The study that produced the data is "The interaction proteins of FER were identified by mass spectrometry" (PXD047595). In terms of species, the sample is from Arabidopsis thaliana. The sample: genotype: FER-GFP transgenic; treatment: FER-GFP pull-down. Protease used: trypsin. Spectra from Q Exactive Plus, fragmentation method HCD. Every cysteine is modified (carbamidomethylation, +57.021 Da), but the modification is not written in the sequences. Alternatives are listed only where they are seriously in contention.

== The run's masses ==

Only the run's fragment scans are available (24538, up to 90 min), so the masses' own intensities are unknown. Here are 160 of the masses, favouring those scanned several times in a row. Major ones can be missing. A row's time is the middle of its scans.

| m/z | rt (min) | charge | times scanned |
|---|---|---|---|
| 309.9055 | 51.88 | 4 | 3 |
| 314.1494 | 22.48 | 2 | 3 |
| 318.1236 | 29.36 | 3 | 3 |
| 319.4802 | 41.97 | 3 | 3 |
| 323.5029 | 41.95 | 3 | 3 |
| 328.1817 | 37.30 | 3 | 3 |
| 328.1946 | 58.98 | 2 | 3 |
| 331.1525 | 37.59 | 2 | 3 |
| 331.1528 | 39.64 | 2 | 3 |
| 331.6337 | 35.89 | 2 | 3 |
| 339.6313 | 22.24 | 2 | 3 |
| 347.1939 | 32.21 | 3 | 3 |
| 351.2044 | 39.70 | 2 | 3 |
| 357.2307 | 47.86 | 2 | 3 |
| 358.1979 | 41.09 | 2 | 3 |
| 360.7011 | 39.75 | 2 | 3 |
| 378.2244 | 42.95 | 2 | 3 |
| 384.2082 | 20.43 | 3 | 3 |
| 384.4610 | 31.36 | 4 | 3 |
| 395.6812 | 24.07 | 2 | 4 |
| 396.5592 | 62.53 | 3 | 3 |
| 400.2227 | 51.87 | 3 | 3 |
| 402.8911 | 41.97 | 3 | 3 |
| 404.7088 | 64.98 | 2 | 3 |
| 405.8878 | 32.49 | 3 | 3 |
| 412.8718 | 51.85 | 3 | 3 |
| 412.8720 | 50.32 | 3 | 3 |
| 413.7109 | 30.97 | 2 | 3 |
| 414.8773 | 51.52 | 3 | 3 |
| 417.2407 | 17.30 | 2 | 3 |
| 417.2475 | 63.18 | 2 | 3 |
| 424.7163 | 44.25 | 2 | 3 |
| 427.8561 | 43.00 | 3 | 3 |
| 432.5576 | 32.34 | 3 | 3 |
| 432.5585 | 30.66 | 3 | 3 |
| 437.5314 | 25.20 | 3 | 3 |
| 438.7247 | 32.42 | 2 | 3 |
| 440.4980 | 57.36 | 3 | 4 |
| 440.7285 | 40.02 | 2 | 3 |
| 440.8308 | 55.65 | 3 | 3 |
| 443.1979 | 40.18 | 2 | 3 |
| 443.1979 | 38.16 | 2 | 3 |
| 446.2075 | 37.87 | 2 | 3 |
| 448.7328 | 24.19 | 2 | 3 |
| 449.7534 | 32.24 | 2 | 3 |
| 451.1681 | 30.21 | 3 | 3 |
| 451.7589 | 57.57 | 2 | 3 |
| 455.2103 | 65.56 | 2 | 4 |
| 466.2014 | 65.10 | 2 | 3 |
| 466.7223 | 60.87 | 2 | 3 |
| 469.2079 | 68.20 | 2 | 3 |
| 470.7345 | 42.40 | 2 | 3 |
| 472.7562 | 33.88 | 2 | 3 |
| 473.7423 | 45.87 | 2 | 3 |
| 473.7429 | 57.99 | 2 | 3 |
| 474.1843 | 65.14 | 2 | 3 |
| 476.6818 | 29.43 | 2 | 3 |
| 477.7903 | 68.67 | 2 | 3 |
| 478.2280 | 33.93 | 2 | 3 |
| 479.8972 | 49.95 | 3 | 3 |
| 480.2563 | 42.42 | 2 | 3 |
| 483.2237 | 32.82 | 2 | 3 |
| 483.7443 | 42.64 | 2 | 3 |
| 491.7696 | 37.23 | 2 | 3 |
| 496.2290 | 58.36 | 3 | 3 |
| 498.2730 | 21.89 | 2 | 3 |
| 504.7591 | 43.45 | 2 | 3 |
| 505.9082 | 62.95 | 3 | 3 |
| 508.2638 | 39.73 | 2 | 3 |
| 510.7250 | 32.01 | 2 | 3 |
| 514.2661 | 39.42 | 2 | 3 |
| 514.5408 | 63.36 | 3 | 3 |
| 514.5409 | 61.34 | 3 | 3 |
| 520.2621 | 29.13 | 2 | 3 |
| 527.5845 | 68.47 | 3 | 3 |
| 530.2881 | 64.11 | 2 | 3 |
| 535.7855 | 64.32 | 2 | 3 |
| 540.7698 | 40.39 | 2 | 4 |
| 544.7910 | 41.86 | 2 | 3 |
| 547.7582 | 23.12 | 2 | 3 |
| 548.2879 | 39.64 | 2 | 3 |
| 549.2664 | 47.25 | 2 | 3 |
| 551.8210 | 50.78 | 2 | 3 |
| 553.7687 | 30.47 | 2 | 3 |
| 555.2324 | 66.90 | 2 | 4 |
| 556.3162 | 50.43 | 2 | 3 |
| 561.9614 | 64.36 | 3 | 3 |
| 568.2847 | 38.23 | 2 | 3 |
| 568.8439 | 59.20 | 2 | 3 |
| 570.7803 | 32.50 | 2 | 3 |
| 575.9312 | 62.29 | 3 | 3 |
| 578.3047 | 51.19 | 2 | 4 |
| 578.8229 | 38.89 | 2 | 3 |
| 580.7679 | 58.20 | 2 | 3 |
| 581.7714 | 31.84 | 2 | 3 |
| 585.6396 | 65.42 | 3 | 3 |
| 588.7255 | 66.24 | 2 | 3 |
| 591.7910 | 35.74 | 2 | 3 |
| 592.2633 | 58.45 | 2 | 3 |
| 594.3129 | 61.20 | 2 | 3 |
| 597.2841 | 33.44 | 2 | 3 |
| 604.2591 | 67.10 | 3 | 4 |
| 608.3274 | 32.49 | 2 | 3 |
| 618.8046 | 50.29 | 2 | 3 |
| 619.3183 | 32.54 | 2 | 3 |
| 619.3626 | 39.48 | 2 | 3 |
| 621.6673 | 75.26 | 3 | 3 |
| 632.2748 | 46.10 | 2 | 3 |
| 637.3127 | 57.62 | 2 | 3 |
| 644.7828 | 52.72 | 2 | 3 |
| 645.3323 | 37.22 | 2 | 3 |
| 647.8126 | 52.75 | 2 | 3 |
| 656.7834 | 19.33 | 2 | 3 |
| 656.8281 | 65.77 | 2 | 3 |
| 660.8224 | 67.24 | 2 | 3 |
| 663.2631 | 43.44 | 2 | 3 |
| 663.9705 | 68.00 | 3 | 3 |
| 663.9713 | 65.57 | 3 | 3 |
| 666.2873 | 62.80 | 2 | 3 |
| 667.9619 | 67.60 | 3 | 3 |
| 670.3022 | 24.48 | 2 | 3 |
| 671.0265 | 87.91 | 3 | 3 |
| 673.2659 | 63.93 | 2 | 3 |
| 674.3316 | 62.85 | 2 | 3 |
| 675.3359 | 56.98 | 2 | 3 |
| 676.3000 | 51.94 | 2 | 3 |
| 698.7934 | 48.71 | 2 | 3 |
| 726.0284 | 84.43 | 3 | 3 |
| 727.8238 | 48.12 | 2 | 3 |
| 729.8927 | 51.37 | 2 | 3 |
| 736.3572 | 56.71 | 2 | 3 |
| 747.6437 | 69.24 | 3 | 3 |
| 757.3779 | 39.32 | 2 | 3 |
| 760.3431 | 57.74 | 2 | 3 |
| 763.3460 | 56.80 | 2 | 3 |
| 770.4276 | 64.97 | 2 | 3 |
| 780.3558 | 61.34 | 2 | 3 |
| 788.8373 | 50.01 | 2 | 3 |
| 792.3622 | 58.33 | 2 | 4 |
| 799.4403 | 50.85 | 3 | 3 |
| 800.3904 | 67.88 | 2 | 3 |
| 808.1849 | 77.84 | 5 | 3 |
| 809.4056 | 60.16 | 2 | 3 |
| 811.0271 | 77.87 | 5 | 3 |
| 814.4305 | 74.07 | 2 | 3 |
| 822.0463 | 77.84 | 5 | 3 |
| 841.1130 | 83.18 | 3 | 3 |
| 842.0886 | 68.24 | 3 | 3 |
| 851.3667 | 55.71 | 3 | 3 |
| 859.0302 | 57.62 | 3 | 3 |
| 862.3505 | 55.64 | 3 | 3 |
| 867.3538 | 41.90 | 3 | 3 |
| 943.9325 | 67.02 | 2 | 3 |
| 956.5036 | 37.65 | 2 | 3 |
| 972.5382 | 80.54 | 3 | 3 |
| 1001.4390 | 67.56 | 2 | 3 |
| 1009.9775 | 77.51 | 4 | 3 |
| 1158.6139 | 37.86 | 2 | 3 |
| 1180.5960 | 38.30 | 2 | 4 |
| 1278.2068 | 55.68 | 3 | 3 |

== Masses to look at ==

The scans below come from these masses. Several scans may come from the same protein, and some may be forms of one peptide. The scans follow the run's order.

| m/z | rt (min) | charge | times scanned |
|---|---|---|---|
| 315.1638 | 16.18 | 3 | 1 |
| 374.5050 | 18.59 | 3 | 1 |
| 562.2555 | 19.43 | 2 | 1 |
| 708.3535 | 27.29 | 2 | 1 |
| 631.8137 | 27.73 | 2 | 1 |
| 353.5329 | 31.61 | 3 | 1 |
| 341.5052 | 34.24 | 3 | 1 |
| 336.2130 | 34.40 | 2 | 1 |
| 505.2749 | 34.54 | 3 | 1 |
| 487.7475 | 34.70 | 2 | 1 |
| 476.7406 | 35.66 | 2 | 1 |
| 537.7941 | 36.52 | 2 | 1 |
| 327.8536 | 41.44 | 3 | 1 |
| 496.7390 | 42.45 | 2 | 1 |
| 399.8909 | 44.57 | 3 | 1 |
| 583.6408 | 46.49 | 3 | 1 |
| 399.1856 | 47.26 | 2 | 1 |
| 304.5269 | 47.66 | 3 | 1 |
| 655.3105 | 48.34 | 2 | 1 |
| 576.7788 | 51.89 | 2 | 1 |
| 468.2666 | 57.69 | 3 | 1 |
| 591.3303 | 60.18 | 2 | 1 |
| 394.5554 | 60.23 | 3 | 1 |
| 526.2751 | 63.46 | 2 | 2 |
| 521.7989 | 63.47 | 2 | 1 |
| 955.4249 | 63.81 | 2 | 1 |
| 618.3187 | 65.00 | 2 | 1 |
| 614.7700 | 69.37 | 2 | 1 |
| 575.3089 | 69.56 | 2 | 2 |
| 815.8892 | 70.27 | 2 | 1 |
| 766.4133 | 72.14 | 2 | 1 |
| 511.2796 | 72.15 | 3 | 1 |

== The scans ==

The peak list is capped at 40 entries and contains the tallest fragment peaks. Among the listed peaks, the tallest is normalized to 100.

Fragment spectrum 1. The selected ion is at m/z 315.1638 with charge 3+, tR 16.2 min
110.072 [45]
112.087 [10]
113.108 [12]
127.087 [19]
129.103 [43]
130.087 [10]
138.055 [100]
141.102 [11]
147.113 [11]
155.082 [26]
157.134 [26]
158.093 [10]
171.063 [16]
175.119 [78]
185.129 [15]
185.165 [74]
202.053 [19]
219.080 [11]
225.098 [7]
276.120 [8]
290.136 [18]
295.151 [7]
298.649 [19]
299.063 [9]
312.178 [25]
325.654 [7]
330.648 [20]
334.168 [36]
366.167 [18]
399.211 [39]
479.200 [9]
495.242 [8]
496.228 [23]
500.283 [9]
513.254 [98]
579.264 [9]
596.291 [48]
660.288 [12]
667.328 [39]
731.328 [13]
Peak annotations: 175.119 y1 +R; 312.178 y2 +H; 399.211 y3 +S; 513.254 y4 +N; 660.288 y5 +M[Oxidation]; 330.648 y5^2; 731.328 y6 +A; 366.167 y6^2; 158.093 y1-NH3; 295.151 y2-NH3; 495.242 y4-H2O; 496.228 y4-NH3; 596.291 y5-CH4SO; 298.649 y5-CH4SO^2; 667.328 y6-CH4SO; 334.168 y6-CH4SO^2; 185.165 a2; 157.134 int(IA-CO); 185.129 int(IA); 219.080 int(AM[Oxidation]); 225.098 int(SH); 110.072 H immonium; 112.087 R-NH3 immonium
First choice: VIAM[Oxidation]NSHR, probability 99%

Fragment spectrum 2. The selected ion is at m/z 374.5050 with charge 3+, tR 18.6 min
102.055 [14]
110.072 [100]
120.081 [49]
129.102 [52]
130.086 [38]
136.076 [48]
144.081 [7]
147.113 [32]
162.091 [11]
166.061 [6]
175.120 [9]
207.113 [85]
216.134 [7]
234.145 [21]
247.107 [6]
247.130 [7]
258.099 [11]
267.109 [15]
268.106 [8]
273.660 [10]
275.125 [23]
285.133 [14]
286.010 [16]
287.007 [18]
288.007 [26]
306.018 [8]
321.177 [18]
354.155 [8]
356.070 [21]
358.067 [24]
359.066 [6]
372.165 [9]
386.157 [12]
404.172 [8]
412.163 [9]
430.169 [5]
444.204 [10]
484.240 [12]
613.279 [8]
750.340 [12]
Peak annotations: 147.113 y1 +K; 234.145 y2 +S; 321.177 y3 +S; 484.240 y4 +Y; 613.279 y5 +E; 750.340 y6 +H; 444.204 y7^2 +H; 372.165 b3 +SFH; 129.102 y1-H2O; 130.086 y1-NH3; 216.134 y2-H2O; 354.155 b3-H2O; 207.113 a2; 247.130 int(HH-CO); 267.109 int(HE); 275.125 int(HH); 285.133 int(FH); 412.163 int(HEY-H2O); 430.169 int(HEY); 102.055 E immonium; 110.072 H immonium; 120.081 F immonium; 136.076 Y immonium
First choice: SFHHEYSSK, probability 99%

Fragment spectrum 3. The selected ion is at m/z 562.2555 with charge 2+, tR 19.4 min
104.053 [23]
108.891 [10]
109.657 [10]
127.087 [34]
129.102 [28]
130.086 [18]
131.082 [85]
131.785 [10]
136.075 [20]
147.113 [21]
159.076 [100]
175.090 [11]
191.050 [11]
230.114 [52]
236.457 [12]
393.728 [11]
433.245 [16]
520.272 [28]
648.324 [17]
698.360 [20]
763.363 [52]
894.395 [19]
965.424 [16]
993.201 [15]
Peak annotations: 147.113 y1 +K; 433.245 y4 +TNA; 520.272 y5 +S; 648.324 y6 +Q; 763.363 y7 +D; 894.395 y8 +M; 965.424 y9 +A; 159.076 b2 +SA; 230.114 b3 +A; 129.102 y1-H2O; 130.086 y1-NH3; 131.082 a2; 104.053 M immonium
First choice: SAAMDQSTNAK, probability 99%

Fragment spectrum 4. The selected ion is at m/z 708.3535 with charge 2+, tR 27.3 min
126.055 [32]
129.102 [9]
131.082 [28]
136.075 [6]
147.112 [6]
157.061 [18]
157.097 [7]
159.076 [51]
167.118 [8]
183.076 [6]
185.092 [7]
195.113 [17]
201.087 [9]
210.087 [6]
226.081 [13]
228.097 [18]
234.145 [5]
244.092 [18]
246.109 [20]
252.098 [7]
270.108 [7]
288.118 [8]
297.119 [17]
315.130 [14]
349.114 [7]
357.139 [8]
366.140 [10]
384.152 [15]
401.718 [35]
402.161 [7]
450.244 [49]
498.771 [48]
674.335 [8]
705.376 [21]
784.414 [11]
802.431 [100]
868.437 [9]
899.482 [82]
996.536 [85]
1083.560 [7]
Peak annotations: 147.112 y1 +K; 234.145 y2 +S; 705.376 y7; 802.431 y8 +P; 401.718 y8^2; 899.482 y9 +P; 450.244 y9^2; 996.536 y10 +P; 498.771 y10^2; 1083.560 y11 +S; 159.076 b2 +SA; 246.109 b3 +S; 129.102 y1-H2O; 784.414 y8-H2O; 228.097 b3-H2O; 315.130 b4-H2O; 402.161 b5-H2O; 131.082 a2; 157.097 int(SP-CO); 167.118 int(PP-CO); 185.092 int(SP); 195.113 int(PP)
First choice: SASSSPPPPTTATSK, probability 99%

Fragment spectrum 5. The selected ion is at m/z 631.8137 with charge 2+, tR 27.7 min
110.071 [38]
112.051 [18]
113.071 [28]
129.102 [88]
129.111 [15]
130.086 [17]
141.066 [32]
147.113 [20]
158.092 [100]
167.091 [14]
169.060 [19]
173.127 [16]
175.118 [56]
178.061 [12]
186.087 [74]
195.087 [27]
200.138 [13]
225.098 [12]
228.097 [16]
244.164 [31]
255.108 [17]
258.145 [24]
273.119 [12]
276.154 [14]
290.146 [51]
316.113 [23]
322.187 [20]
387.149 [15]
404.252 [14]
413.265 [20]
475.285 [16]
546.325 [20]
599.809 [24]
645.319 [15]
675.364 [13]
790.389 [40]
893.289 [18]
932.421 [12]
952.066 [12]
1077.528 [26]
Peak annotations: 147.113 y1 +K; 276.154 y2 +E; 404.252 y3 +K; 475.285 y4 +A; 546.325 y5 +A; 675.364 y6 +E; 790.389 y7 +D; 1077.528 y10 +SSI; 186.087 b2 +NA; 273.119 b3 +S; 129.102 y1-H2O; 130.086 y1-NH3; 258.145 y2-H2O; 169.060 b2-NH3; 255.108 b3-H2O; 158.092 a2; 200.138 int(AK); 316.113 int(DEA); 387.149 int(DEAA)
First choice: NASSIDEAAKEK, probability 99%

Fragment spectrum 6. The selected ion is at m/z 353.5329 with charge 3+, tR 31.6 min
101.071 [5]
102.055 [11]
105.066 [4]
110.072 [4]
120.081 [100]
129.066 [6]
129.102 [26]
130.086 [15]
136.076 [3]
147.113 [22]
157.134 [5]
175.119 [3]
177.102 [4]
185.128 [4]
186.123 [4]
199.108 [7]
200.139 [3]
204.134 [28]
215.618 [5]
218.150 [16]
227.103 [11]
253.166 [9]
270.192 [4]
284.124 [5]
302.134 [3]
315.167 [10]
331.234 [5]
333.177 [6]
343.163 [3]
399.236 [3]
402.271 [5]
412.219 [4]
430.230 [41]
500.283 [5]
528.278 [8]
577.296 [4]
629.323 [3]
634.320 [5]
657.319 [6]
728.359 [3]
Peak annotations: 147.113 y1 +K; 218.150 y2 +A; 331.234 y3 +L; 402.271 y4 +A; 270.192 b2 +IR; 399.236 b3 +E; 528.278 b4 +E; 657.319 b5 +E; 728.359 b6 +A; 129.102 y1-H2O; 130.086 y1-NH3; 200.139 y2-H2O; 253.166 b2-NH3; 412.219 b7-H2O^2; 500.283 a4; 629.323 a5; 102.055 E immonium
First choice: IREEEALAK, probability 99%
Probable second peptide in the scan: AGFPEGK/2 at m/z 353.18, with 129.066 b2; 204.134 y2; 333.177 y3; 430.230 y4; 577.296 y5; 634.320 y6

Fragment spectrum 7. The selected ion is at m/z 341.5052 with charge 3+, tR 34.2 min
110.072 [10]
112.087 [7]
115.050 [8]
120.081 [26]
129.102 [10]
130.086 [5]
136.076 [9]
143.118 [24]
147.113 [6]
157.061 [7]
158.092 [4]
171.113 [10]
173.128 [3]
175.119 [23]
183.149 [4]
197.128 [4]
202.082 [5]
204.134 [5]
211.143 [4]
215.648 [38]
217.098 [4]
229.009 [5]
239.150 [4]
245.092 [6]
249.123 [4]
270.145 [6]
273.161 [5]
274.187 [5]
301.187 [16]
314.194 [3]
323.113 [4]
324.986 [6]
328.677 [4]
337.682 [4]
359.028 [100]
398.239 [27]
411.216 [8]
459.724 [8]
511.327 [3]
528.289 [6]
Peak annotations: 175.119 y1 +R; 215.648 y3^2 +VR; 273.161 y4^2 +D; 337.682 y5^2 +E; 411.216 y6^2 +F; 202.082 b2 +SN; 158.092 y1-NH3; 314.194 y2-NH3; 528.289 y4-NH3; 328.677 y5-H2O^2; 459.724 y7-NH3^2; 112.087 R-NH3 immonium; 120.081 F immonium
First choice: SNFEDVRR, probability 99%

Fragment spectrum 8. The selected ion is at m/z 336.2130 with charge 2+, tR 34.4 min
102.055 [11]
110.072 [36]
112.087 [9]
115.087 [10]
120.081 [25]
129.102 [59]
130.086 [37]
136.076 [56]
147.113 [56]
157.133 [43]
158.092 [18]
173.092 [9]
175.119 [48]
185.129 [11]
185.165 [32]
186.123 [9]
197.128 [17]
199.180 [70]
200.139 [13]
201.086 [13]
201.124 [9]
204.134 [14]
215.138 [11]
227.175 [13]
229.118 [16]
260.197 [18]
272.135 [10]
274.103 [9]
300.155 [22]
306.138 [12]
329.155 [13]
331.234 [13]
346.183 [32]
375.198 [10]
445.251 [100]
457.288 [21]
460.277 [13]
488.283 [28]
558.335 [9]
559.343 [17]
Peak annotations: 175.119 y1 +R; 346.183 y4 +GGG; 445.251 y5 +V; 558.335 y6 +I; 227.175 b2 +LI; 158.092 y1-NH3; 272.135 y3-NH3; 329.155 y4-NH3; 199.180 a2; 112.087 R-NH3 immonium
First choice: LIVGGGR, probability 90%; else LLVGGGR, probability 5%

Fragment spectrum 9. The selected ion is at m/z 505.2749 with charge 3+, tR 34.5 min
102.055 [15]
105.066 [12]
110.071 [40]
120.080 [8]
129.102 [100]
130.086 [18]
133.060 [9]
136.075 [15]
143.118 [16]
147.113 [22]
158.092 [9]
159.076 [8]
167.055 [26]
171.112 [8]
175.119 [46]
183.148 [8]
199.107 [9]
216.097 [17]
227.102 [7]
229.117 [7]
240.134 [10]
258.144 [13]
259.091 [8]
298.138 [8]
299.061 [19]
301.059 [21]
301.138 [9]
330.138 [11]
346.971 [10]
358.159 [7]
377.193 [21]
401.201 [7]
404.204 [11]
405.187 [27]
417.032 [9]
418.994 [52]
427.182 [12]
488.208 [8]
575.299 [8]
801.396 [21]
Peak annotations: 147.113 y1 +K; 575.299 y5; 801.396 y7 +PE; 401.201 y7^2; 258.144 b2 +KE; 129.102 y1-H2O; 130.086 y1-NH3; 240.134 b2-H2O; 102.055 E immonium
First choice: KEEVVKPEAEVEK, probability 90%

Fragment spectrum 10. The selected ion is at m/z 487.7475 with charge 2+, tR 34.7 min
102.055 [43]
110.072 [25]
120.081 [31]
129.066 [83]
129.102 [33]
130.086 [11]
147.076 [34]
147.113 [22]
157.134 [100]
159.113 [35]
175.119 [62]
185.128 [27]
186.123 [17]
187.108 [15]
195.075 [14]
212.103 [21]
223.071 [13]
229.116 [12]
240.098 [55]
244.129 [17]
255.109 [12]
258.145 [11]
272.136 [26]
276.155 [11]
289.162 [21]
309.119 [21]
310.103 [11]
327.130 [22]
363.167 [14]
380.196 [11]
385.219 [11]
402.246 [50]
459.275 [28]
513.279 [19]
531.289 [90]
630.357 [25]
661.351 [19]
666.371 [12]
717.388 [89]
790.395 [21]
Peak annotations: 175.119 y1 +R; 289.162 y2 +N; 402.246 y3 +L; 531.289 y4 +E; 630.357 y5 +V; 717.388 y6 +S; 272.136 y2-NH3; 385.219 y3-NH3; 513.279 y4-H2O; 240.098 b2-H2O; 327.130 b3-H2O; 102.055 a1; 159.113 int(SV-CO); 187.108 int(SV); 229.116 int(VE)
First choice: EQSVELNR, probability 99%

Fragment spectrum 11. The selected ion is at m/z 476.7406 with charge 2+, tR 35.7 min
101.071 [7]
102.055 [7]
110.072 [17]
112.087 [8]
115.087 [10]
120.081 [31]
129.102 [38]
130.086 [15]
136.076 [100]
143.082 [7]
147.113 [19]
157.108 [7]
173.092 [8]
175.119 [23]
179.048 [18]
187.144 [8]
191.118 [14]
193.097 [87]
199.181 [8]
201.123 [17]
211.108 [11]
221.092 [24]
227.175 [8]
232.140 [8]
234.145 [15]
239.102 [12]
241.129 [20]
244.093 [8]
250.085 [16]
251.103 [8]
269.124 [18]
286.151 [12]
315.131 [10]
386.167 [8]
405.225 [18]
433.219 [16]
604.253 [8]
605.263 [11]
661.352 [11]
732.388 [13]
Peak annotations: 147.113 y1 +K; 234.145 y2 +S; 661.352 y6; 732.388 y7 +A; 221.092 b2 +GY; 129.102 y1-H2O; 130.086 y1-NH3; 193.097 a2; 115.087 int(AA-CO); 143.082 int(AA); 201.123 int(IS); 244.093 int(EN); 315.131 int(AEN); 386.167 int(AAEN); 102.055 E immonium; 136.076 Y immonium
First choice: GYAAENISK, probability 98%

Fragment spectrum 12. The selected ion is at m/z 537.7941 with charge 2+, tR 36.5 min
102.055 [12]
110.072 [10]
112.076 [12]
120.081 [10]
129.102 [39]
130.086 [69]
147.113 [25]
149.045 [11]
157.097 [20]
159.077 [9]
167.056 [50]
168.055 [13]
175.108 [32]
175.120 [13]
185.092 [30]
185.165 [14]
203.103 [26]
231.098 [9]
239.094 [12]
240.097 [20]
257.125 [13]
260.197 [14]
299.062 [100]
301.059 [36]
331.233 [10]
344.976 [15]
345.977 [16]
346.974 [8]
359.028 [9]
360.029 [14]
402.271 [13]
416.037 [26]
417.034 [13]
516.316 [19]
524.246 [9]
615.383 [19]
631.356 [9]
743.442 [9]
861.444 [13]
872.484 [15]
Peak annotations: 147.113 y1 +K; 260.197 y2 +L; 331.233 y3 +A; 402.271 y4 +A; 516.316 y5 +N; 615.383 y6 +V; 743.442 y7 +Q; 872.484 y8 +E; 203.103 b2 +TT; 129.102 y1-H2O; 130.086 y1-NH3; 185.092 b2-H2O; 175.108 a2; 257.125 int(NAA); 102.055 E immonium
First choice: TTEQVNAALK, probability 99%

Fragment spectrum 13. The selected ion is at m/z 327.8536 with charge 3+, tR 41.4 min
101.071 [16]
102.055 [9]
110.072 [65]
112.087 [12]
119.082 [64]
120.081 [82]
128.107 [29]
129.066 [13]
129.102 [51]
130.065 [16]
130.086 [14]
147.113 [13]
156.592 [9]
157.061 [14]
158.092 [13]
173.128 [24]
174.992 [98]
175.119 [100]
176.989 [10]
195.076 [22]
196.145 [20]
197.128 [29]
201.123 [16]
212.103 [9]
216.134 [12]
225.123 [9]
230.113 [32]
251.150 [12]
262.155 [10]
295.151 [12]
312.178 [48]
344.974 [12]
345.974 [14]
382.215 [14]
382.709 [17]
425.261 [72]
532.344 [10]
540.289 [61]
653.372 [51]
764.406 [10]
Peak annotations: 175.119 y1 +R; 312.178 y2 +H; 156.592 y2^2; 425.261 y3 +L; 540.289 y4 +D; 653.372 y5 +L; 201.123 b2 +VT; 158.092 y1-NH3; 295.151 y2-NH3; 764.406 y6-NH3; 382.215 y6-H2O^2; 382.709 y6-NH3^2; 173.128 a2; 212.103 int(TQ-H2O); 230.113 int(TQ); 251.150 int(LH); 101.071 Q immonium; 110.072 H immonium; 112.087 R-NH3 immonium
First choice: VTQLDLHR, probability 99%

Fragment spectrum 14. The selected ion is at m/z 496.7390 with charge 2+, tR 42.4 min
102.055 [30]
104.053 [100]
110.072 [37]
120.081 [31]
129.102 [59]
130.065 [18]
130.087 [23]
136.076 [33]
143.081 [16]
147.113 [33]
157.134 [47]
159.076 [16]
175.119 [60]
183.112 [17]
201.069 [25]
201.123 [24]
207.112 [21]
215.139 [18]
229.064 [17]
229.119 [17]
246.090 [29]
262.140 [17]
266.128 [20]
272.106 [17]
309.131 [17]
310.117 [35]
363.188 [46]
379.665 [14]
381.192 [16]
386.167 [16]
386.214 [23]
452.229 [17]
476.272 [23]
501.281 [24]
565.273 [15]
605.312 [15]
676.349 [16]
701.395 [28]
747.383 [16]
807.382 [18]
Peak annotations: 147.113 y1 +K; 262.140 y2 +D; 363.188 y3 +T; 476.272 y4 +I; 605.312 y5 +E; 676.349 y6 +A; 747.383 y7 +A; 246.090 b2 +MN; 129.102 y1-H2O; 130.087 y1-NH3; 229.064 b2-NH3; 386.167 int(NAAE); 102.055 E immonium; 104.053 M immonium
First choice: MNAAEITDK, probability 99%

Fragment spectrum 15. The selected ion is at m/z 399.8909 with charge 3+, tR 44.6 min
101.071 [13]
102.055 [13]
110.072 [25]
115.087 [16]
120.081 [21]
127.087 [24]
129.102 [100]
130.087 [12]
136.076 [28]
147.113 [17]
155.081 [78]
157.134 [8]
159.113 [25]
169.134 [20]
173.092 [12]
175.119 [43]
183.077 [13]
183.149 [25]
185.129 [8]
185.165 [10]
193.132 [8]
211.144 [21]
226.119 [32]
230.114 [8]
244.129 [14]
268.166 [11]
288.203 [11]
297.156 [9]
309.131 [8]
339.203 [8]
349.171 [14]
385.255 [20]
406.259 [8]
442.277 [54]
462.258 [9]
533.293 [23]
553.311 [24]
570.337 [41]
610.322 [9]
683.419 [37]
Peak annotations: 175.119 y1 +R; 288.203 y2 +L; 385.255 y3 +P; 193.132 y3^2; 442.277 y4 +G; 570.337 y5 +Q; 683.419 y6 +L; 406.259 y7^2 +K; 553.311 y5-NH3; 183.077 b2-H2O; 610.322 b6-H2O; 102.055 a1; 173.092 a2; 244.129 a3; 268.166 int(GPL); 101.071 Q immonium
First choice: EAADKLQGPLR, probability 99%

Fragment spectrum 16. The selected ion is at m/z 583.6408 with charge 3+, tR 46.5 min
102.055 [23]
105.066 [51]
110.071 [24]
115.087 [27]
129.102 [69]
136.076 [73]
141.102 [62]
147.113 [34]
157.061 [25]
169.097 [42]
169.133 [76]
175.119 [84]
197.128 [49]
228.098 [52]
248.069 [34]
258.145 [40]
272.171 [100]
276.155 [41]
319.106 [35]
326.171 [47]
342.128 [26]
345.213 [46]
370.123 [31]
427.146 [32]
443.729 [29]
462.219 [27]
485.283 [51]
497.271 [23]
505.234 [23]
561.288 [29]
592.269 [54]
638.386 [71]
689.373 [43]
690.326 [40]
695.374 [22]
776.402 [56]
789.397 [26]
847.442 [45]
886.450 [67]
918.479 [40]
Peak annotations: 147.113 y1 +K; 276.155 y2 +E; 462.219 y4 +AD; 561.288 y5 +V; 690.326 y6 +E; 789.397 y7 +V; 886.450 y8 +P; 443.729 y8^2; 169.097 b2 +AP; 497.271 b5 +AKE; 695.374 b7 +PT; 129.102 y1-H2O; 258.145 y2-H2O; 141.102 a2; 326.171 int(PVE); 102.055 E immonium
First choice: APAKEPTPAPVEVADEK, probability 99%

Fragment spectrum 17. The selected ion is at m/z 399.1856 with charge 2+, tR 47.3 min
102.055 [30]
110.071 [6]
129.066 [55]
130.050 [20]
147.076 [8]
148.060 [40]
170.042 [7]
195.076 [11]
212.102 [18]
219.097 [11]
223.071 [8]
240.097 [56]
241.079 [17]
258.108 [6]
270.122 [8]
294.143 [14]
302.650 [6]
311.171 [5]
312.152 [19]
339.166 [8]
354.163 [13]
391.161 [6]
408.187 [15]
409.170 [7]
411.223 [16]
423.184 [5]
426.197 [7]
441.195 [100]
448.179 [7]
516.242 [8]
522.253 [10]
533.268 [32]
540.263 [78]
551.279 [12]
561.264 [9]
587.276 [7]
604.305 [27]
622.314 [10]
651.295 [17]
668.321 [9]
Peak annotations: 354.163 y3 +TSF; 441.195 y4 +S; 540.263 y5 +V; 668.321 y6 +Q; 258.108 b2 +EQ; 423.184 y4-H2O; 522.253 y5-H2O; 651.295 y6-NH3; 240.097 b2-H2O; 241.079 b2-NH3; 339.166 b3-H2O; 426.197 b4-H2O; 102.055 a1
First choice: EQVSTSF, probability 95%

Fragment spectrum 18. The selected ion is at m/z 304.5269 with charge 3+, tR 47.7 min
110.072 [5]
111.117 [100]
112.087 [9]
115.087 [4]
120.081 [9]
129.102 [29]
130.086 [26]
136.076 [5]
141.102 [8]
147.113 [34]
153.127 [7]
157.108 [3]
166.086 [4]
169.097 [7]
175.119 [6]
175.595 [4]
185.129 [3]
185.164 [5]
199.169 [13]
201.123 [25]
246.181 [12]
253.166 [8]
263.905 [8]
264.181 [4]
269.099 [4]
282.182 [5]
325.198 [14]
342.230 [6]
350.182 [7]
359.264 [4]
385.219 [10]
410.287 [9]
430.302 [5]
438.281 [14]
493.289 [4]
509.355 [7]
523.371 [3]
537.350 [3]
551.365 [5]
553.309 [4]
Peak annotations: 147.113 y1 +K; 246.181 y2 +V; 359.264 y3 +L; 430.302 y4 +A; 264.181 y5^2 +P; 342.230 y6^2 +R; 385.219 b3 +DLR; 553.309 b5 +PA; 129.102 y1-H2O; 130.086 y1-NH3; 201.123 a2; 282.182 int(PAL); 325.198 int(RPA); 438.281 int(LRPA); 112.087 R-NH3 immonium
First choice: DLRPALVK, probability 99%

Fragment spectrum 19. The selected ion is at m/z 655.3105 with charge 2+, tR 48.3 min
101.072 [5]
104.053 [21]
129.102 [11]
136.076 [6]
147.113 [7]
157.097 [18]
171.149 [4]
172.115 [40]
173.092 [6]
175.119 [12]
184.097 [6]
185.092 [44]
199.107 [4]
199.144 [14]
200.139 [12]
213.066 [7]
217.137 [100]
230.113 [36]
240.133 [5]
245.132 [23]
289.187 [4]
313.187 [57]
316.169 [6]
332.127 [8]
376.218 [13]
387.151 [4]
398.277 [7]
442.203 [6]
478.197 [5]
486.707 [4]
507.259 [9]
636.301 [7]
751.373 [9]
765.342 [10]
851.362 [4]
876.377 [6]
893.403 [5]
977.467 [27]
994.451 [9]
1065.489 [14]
Peak annotations: 147.113 y1 +K; 289.187 y3 +AA; 376.218 y4 +S; 507.259 y5 +M; 636.301 y6 +E; 765.342 y7 +E; 893.403 y8 +Q; 994.451 y9 +T; 1065.489 y10 +A; 245.132 b2 +MI; 316.169 b3 +A; 129.102 y1-H2O; 200.139 y2-H2O; 876.377 y8-NH3; 217.137 a2; 230.113 int(SAA); 387.151 int(QEE); 101.072 Q immonium; 104.053 M immonium
First choice: MIATQEEMSAAK, probability 99%

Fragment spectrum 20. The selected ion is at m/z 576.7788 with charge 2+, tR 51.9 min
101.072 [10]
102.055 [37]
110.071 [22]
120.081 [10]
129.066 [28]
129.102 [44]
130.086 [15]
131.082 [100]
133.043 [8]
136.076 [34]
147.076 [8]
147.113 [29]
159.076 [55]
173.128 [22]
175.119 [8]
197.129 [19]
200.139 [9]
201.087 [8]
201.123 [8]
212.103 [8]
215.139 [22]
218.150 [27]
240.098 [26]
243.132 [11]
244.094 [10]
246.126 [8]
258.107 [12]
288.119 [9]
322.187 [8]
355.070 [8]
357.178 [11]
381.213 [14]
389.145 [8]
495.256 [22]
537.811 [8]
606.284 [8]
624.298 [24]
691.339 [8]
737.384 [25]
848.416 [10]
Peak annotations: 147.113 y1 +K; 218.150 y2 +A; 381.213 y3 +Y; 495.256 y4 +N; 624.298 y5 +E; 737.384 y6 +L; 159.076 b2 +SA; 288.119 b3 +E; 129.102 y1-H2O; 130.086 y1-NH3; 200.139 y2-H2O; 201.123 y2-NH3; 606.284 y5-H2O; 848.416 y7-NH3; 131.082 a2; 201.087 int(AE); 215.139 int(LE-CO); 240.098 int(EQ-H2O); 243.132 int(LE); 244.094 int(EN); 258.107 int(EQ); 357.178 int(LEN); 101.072 Q immonium; 102.055 E immonium; 136.076 Y immonium
First choice: SAEQLENYAK, probability 99%

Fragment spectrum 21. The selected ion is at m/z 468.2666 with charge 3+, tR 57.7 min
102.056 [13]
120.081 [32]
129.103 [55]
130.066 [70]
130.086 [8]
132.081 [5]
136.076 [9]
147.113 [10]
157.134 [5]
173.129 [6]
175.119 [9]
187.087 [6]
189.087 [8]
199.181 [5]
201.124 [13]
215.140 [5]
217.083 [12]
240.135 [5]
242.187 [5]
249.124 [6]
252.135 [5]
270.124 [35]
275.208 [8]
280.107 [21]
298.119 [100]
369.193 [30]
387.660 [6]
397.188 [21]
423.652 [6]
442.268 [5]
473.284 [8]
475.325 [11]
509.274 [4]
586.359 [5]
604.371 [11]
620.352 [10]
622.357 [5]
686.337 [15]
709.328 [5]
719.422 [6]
Peak annotations: 147.113 y1 +K; 275.208 y2 +K; 475.325 y4 +SL; 604.371 y5 +E; 442.268 b4; 686.337 b6 +ED; 129.103 y1-H2O; 130.086 y1-NH3; 586.359 y5-H2O; 240.135 b2-H2O; 102.056 E immonium
First choice: KELAEDIESLKK, probability 90%

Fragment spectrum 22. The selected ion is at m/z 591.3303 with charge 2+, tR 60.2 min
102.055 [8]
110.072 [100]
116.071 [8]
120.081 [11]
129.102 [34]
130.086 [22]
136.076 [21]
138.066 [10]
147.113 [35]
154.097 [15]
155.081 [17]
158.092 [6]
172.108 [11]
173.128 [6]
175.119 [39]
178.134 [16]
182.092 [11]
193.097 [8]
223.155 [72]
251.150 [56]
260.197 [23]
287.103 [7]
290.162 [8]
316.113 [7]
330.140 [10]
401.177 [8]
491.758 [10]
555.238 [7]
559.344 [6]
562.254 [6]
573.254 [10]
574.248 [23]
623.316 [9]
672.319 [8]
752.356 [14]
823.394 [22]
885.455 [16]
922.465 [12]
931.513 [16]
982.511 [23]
Peak annotations: 147.113 y1 +K; 260.197 y2 +I; 559.344 y5 +EAV; 931.513 y9; 251.150 b2 +HL; 623.316 b6; 752.356 b7 +E; 823.394 b8 +A; 922.465 b9 +V; 129.102 y1-H2O; 130.086 y1-NH3; 223.155 a2; 316.113 int(DEA); 102.055 E immonium; 110.072 H immonium
First choice: HLSGLDEAVIK, probability 99%

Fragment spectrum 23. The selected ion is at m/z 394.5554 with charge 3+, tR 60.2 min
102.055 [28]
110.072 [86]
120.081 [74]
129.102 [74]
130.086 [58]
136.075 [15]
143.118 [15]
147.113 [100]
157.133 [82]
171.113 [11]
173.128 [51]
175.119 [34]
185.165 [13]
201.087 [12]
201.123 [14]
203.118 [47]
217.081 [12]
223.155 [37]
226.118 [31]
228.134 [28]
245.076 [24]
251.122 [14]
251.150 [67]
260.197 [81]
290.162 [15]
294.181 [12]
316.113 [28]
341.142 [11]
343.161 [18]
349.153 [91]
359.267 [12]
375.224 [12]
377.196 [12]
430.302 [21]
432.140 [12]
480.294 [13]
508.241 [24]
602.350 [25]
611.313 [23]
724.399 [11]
The same neutral mass as scan 22, at another charge and at about the same time. The peaks in common include that scan's b2, y1 and y2.
Peak annotations: 147.113 y1 +K; 260.197 y2 +I; 359.267 y3 +V; 430.302 y4 +A; 251.150 b2 +HL; 129.102 y1-H2O; 130.086 y1-NH3; 377.196 b4-H2O; 223.155 a2; 316.113 int(DEA); 102.055 E immonium; 110.072 H immonium
First choice: HLSGLDEAVIK, probability 99%

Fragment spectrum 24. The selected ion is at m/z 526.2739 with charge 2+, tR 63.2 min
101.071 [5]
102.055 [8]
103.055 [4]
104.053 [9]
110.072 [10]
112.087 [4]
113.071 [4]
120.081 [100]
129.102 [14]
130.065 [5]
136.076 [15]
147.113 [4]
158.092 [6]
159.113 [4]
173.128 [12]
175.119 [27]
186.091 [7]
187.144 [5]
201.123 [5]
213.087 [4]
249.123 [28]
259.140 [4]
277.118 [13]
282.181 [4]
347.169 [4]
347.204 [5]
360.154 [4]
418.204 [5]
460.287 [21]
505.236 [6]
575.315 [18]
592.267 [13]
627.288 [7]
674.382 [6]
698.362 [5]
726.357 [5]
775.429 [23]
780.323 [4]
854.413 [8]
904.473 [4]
Peak annotations: 175.119 y1 +R; 347.204 y3 +AT; 460.287 y4 +L; 575.315 y5 +D; 674.382 y6 +V; 775.429 y7 +T; 904.473 y8 +E; 277.118 b2 +FE; 592.267 b5 +TVD; 158.092 y1-NH3; 259.140 y2-NH3; 360.154 b3-H2O; 249.123 a2; 173.128 int(TV-CO); 201.123 int(TV); 102.055 E immonium; 112.087 R-NH3 immonium; 120.081 F immonium
First choice: FETVDLATR, probability 99%

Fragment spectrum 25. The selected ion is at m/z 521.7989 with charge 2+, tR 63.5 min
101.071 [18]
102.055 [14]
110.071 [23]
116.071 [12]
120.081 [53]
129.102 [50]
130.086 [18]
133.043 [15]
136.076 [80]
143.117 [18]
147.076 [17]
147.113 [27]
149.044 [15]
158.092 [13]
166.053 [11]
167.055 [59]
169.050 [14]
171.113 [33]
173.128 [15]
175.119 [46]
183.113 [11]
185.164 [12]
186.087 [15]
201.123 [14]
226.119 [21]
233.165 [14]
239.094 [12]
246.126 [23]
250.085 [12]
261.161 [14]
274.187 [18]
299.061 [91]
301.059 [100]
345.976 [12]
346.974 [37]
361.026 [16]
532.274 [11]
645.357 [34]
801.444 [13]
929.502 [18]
Peak annotations: 175.119 y1 +R; 274.187 y2 +V; 532.274 y4 +EE; 645.357 y5 +I; 801.444 y7 +GV; 929.502 y9 +GA; 171.113 b2 +LG; 158.092 y1-NH3; 143.117 a2; 102.055 E immonium
First choice: LGAGVIEEVR, probability 99%

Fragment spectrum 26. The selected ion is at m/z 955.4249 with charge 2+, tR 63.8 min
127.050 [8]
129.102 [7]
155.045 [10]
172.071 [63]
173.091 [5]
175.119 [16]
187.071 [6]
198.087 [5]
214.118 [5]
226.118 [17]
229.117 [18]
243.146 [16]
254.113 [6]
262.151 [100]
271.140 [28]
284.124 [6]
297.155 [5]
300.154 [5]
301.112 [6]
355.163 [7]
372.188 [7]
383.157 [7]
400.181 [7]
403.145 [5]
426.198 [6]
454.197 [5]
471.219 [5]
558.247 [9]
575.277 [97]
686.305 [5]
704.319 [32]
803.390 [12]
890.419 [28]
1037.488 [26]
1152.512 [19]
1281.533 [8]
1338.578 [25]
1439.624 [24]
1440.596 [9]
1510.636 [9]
Peak annotations: 175.119 y1 +R; 262.151 y2 +S; 575.277 y5 +PTD; 704.319 y6 +E; 803.390 y7 +V; 890.419 y8 +S; 1037.488 y9 +F; 1152.512 y10 +D; 1338.578 y12 +GE; 1439.624 y13 +T; 172.071 b2 +GN; 271.140 b3 +V; 400.181 b4 +E; 471.219 b5 +A; 558.247 y5-NH3; 686.305 y6-H2O; 155.045 b2-NH3; 254.113 b3-NH3; 383.157 b4-NH3; 454.197 b5-NH3; 243.146 a3; 372.188 a4; 173.091 int(AT); 187.071 int(GE); 214.118 int(NV); 229.117 int(VE); 300.154 int(VEA); 403.145 int(TGED)
First choice: GNVEATGEDFSVEPTDSR, probability 99%

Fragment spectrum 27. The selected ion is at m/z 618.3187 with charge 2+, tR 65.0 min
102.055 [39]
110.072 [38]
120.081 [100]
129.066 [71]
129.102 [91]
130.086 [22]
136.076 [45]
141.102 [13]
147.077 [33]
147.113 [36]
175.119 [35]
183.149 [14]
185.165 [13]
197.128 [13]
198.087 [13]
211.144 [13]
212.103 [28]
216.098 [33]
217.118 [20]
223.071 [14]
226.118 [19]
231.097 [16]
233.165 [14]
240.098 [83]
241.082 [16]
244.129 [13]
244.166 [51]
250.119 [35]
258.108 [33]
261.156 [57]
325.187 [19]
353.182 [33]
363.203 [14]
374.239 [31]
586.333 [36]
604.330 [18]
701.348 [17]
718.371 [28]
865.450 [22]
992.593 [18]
Peak annotations: 147.113 y1 +K; 261.156 y2 +N; 374.239 y3 +I; 604.330 y5 +TE; 718.371 y6 +N; 865.450 y7 +F; 258.108 b2 +EQ; 129.102 y1-H2O; 130.086 y1-NH3; 244.129 y2-NH3; 701.348 y6-NH3; 240.098 b2-H2O; 241.082 b2-NH3; 353.182 b3-H2O; 102.055 a1; 198.087 int(NT-H2O); 216.098 int(NT); 231.097 int(TE); 120.081 F immonium
First choice: EQLFNTEINK, probability 99%

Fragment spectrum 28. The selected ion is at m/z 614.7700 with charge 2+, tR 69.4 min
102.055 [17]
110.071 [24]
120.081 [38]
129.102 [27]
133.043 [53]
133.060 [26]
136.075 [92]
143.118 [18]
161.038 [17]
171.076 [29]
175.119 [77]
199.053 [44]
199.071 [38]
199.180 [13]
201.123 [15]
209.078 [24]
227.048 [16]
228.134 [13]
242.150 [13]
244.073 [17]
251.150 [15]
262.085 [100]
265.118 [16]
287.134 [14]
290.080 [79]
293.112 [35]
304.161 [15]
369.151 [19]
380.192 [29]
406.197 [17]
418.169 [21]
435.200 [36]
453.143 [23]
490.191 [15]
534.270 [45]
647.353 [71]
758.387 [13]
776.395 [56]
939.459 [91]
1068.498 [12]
Peak annotations: 175.119 y1 +R; 304.161 y2 +E; 435.200 y3 +M; 534.270 y4 +V; 647.353 y5 +L; 776.395 y6 +E; 939.459 y7 +Y; 1068.498 y8 +E; 290.080 b2 +CE; 453.143 b3 +Y; 287.134 y2-NH3; 758.387 y6-H2O; 380.192 y6-NH3^2; 133.043 a1; 262.085 a2; 265.118 int(EY-CO); 293.112 int(EY); 406.197 int(YEL); 102.055 E immonium; 136.075 Y immonium
First choice: CEYELVMER, probability 99%

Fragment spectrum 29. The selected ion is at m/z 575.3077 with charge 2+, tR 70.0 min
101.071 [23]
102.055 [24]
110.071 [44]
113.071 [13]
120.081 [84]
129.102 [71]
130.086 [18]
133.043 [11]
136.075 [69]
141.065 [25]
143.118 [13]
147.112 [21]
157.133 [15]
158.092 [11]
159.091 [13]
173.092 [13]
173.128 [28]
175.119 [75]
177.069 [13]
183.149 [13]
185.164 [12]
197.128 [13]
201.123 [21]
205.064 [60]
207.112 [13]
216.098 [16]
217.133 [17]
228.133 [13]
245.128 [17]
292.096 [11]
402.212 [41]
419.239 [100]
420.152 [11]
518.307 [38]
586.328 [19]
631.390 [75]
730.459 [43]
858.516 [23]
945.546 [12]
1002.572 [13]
Peak annotations: 175.119 y1 +R; 419.239 y3 +PF; 518.307 y4 +V; 631.390 y5 +L; 730.459 y6 +V; 858.516 y7 +Q; 945.546 y8 +S; 1002.572 y9 +G; 205.064 b2 +M[Oxidation]G; 292.096 b3 +S; 420.152 b4 +Q; 158.092 y1-NH3; 402.212 y3-NH3; 141.065 b2-CH4SO; 177.069 a2; 197.128 int(VP); 216.098 int(SQ); 217.133 int(PF-CO); 228.133 int(QV); 245.128 int(PF); 101.071 Q immonium; 120.081 F immonium
First choice: M[Oxidation]GSQVLVPFR, probability 99%

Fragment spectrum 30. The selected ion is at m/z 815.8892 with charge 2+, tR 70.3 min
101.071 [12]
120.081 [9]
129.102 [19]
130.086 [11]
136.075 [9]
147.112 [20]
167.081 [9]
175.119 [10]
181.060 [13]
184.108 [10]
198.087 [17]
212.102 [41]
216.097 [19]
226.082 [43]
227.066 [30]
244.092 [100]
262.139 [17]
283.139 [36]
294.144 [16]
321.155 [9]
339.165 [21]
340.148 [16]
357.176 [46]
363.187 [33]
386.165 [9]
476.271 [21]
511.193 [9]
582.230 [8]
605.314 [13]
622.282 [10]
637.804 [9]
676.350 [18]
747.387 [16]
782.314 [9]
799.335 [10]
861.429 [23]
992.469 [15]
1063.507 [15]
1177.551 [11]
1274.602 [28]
Against scan 14, the neutral mass is about 638.30 Da heavier. Shared peaks include that scan's y1, y2, y3, y4, y5, y6 and y7.
Peak annotations: 147.112 y1 +K; 262.139 y2 +D; 363.187 y3 +T; 476.271 y4 +I; 605.314 y5 +E; 676.350 y6 +A; 747.387 y7 +A; 861.429 y8 +N; 992.469 y9 +M; 1063.507 y10 +A; 1177.551 y11 +N; 1274.602 y12 +P; 637.804 y12^2; 244.092 b2 +QD; 357.176 b3 +L; 129.102 y1-H2O; 130.086 y1-NH3; 226.082 b2-H2O; 227.066 b2-NH3; 339.165 b3-H2O; 340.148 b3-NH3; 622.282 b6-NH3; 101.071 a1; 216.097 a2; 184.108 int(PN-CO); 212.102 int(PN); 283.139 int(PNA); 386.165 int(NAAE)
First choice: QDLPNAMNAAEITDK, probability 99%

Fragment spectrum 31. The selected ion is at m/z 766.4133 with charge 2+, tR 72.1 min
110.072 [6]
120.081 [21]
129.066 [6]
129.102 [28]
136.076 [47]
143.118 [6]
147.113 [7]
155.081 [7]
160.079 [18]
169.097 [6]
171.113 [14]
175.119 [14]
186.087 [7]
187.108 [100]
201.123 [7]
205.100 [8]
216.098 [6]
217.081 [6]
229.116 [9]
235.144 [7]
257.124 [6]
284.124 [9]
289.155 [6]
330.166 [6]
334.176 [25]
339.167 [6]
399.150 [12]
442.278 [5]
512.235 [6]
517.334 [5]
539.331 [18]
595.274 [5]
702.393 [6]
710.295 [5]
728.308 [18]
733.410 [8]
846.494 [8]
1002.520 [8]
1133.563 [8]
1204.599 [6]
Peak annotations: 147.113 y1 +K; 517.334 y4 +LKE; 733.410 y6 +TD; 846.494 y7 +I; 229.116 b2 +ID; 330.166 b3 +T; 129.102 y1-H2O; 201.123 a2
First choice: IDTNELITDLKEK, probability 90%

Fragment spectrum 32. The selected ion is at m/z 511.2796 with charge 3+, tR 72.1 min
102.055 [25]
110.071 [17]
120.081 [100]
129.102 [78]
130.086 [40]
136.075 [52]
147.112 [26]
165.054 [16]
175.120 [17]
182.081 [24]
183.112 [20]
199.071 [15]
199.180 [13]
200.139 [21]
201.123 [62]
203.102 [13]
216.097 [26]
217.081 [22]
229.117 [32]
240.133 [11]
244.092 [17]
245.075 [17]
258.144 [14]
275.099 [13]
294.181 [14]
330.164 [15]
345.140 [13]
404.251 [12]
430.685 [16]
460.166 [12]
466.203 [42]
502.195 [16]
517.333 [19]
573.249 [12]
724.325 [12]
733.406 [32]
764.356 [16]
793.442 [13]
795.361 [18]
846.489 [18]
The same neutral mass as scan 31, at another charge and at about the same time. Shared peaks include that scan's b2, b3, y1, y4, y6 and y7.
Peak annotations: 147.112 y1 +K; 404.251 y3 +KE; 517.333 y4 +L; 733.406 y6 +TD; 846.489 y7 +I; 229.117 b2 +ID; 330.164 b3 +T; 573.249 b5 +NE; 129.102 y1-H2O; 130.086 y1-NH3; 258.144 y2-H2O; 201.123 a2; 345.140 int(TNE); 460.166 int(DTNE); 102.055 E immonium
First choice: IDTNELITDLKEK, probability 99%

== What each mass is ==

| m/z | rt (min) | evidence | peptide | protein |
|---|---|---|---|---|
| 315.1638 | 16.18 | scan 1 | VIAM[Oxidation]NSHR | rpl23-A |
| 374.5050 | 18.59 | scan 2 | SFHHEYSSK | P5CSB |
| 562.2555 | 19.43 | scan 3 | SAAMDQSTNAK | TOC159 |
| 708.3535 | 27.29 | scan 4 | SASSSPPPPTTATSK | CRD1 |
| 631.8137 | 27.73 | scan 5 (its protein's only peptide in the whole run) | NASSIDEAAKEK | HMGS (rests on one peptide) |
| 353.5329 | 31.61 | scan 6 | IREEEALAK | At2g02050 |
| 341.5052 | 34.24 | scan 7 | SNFEDVRR | LTA3 |
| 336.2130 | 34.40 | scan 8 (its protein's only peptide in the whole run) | LIVGGGR | SPP (or a close relative) (rests on one peptide) |
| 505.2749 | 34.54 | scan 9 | KEEVVKPEAEVEK | PATL4 |
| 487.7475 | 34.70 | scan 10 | EQSVELNR | psbL |
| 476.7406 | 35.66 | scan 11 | GYAAENISK | P5CSB |
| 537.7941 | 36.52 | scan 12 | TTEQVNAALK | PFP-ALPHA1 (or a close relative) |
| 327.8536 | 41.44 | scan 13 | VTQLDLHR | UBP1A (or a close relative) |
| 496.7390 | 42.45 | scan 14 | MNAAEITDK | ARF1 (or a close relative) |
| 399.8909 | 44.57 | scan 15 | EAADKLQGPLR | CRD1 |
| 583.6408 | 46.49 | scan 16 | APAKEPTPAPVEVADEK | DBP |
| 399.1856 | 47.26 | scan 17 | EQVSTSF | ANU10 |
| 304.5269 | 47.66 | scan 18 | DLRPALVK | FACE1 |
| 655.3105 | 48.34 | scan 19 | MIATQEEMSAAK | At2g02050 |
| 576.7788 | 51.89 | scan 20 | SAEQLENYAK | CCT8 |
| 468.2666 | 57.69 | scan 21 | KELAEDIESLKK | CURT1A |
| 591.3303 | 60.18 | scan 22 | HLSGLDEAVIK | CCT8 |
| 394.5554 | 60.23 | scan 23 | HLSGLDEAVIK | CCT8 |
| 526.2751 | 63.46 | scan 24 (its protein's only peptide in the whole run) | FETVDLATR | hypothetical protein (A0A7G2EXT7) (rests on one peptide) |
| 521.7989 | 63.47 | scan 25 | LGAGVIEEVR | UBP1A (or a close relative) |
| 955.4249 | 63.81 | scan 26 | GNVEATGEDFSVEPTDSR | RPL5A (or a close relative) |
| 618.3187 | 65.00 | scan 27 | EQLFNTEINK | CRD1 |
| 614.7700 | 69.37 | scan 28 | CEYELVMER | At2g02050 |
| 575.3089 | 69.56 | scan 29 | M[Oxidation]GSQVLVPFR | At2g20360 |
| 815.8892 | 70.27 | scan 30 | QDLPNAMNAAEITDK | ARF1 (or a close relative) |
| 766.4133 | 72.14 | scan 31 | IDTNELITDLKEK | CURT1A |
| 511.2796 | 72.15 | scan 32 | IDTNELITDLKEK | CURT1A |

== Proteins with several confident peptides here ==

- Scans 2 and 11: 2 peptides of Delta-1-pyrroline-5-carboxylate synthase B (P5CSB, P54888). These scans cover residues 261-269 and 592-600 of its 726 residues.
- Scans 4, 15 and 27: 3 peptides of Magnesium-protoporphyrin IX monomethyl ester [oxidative] cyclase, chloroplastic (CRD1, Q9M591). These scans cover residues 38-52, 79-88 and 119-129 of its 409 residues.
- Scans 6, 19 and 28: 3 peptides of NADH dehydrogenase [ubiquinone] 1 beta subcomplex subunit 7 (At2g02050, Q9SKC9). These scans cover residues 10-21, 61-69 and 76-84 of its 103 residues.
- Scans 13 and 25: 2 peptides of Oligouridylate-binding protein 1A (UBP1A, Q9SYG4). These scans cover residues 280-287 and 292-301 of its 426 residues. Each could also come from a close relative.
- Scans 14 and 30: 2 peptides of ADP-ribosylation factor 1 (ARF1, P36397). These scans cover residues 128-142 of its 181 residues. Each could also come from a close relative.
- Scans 20, 22 and 23: 2 peptides of T-complex protein 1 subunit theta (CCT8, Q94K05). These scans cover residues 21-31 and 264-273 of its 549 residues.
- Scans 21, 31 and 32: 2 peptides of Protein CURVATURE THYLAKOID 1A, chloroplastic (CURT1A, O04616). These scans cover residues 71-83 and 147-158 of its 164 residues.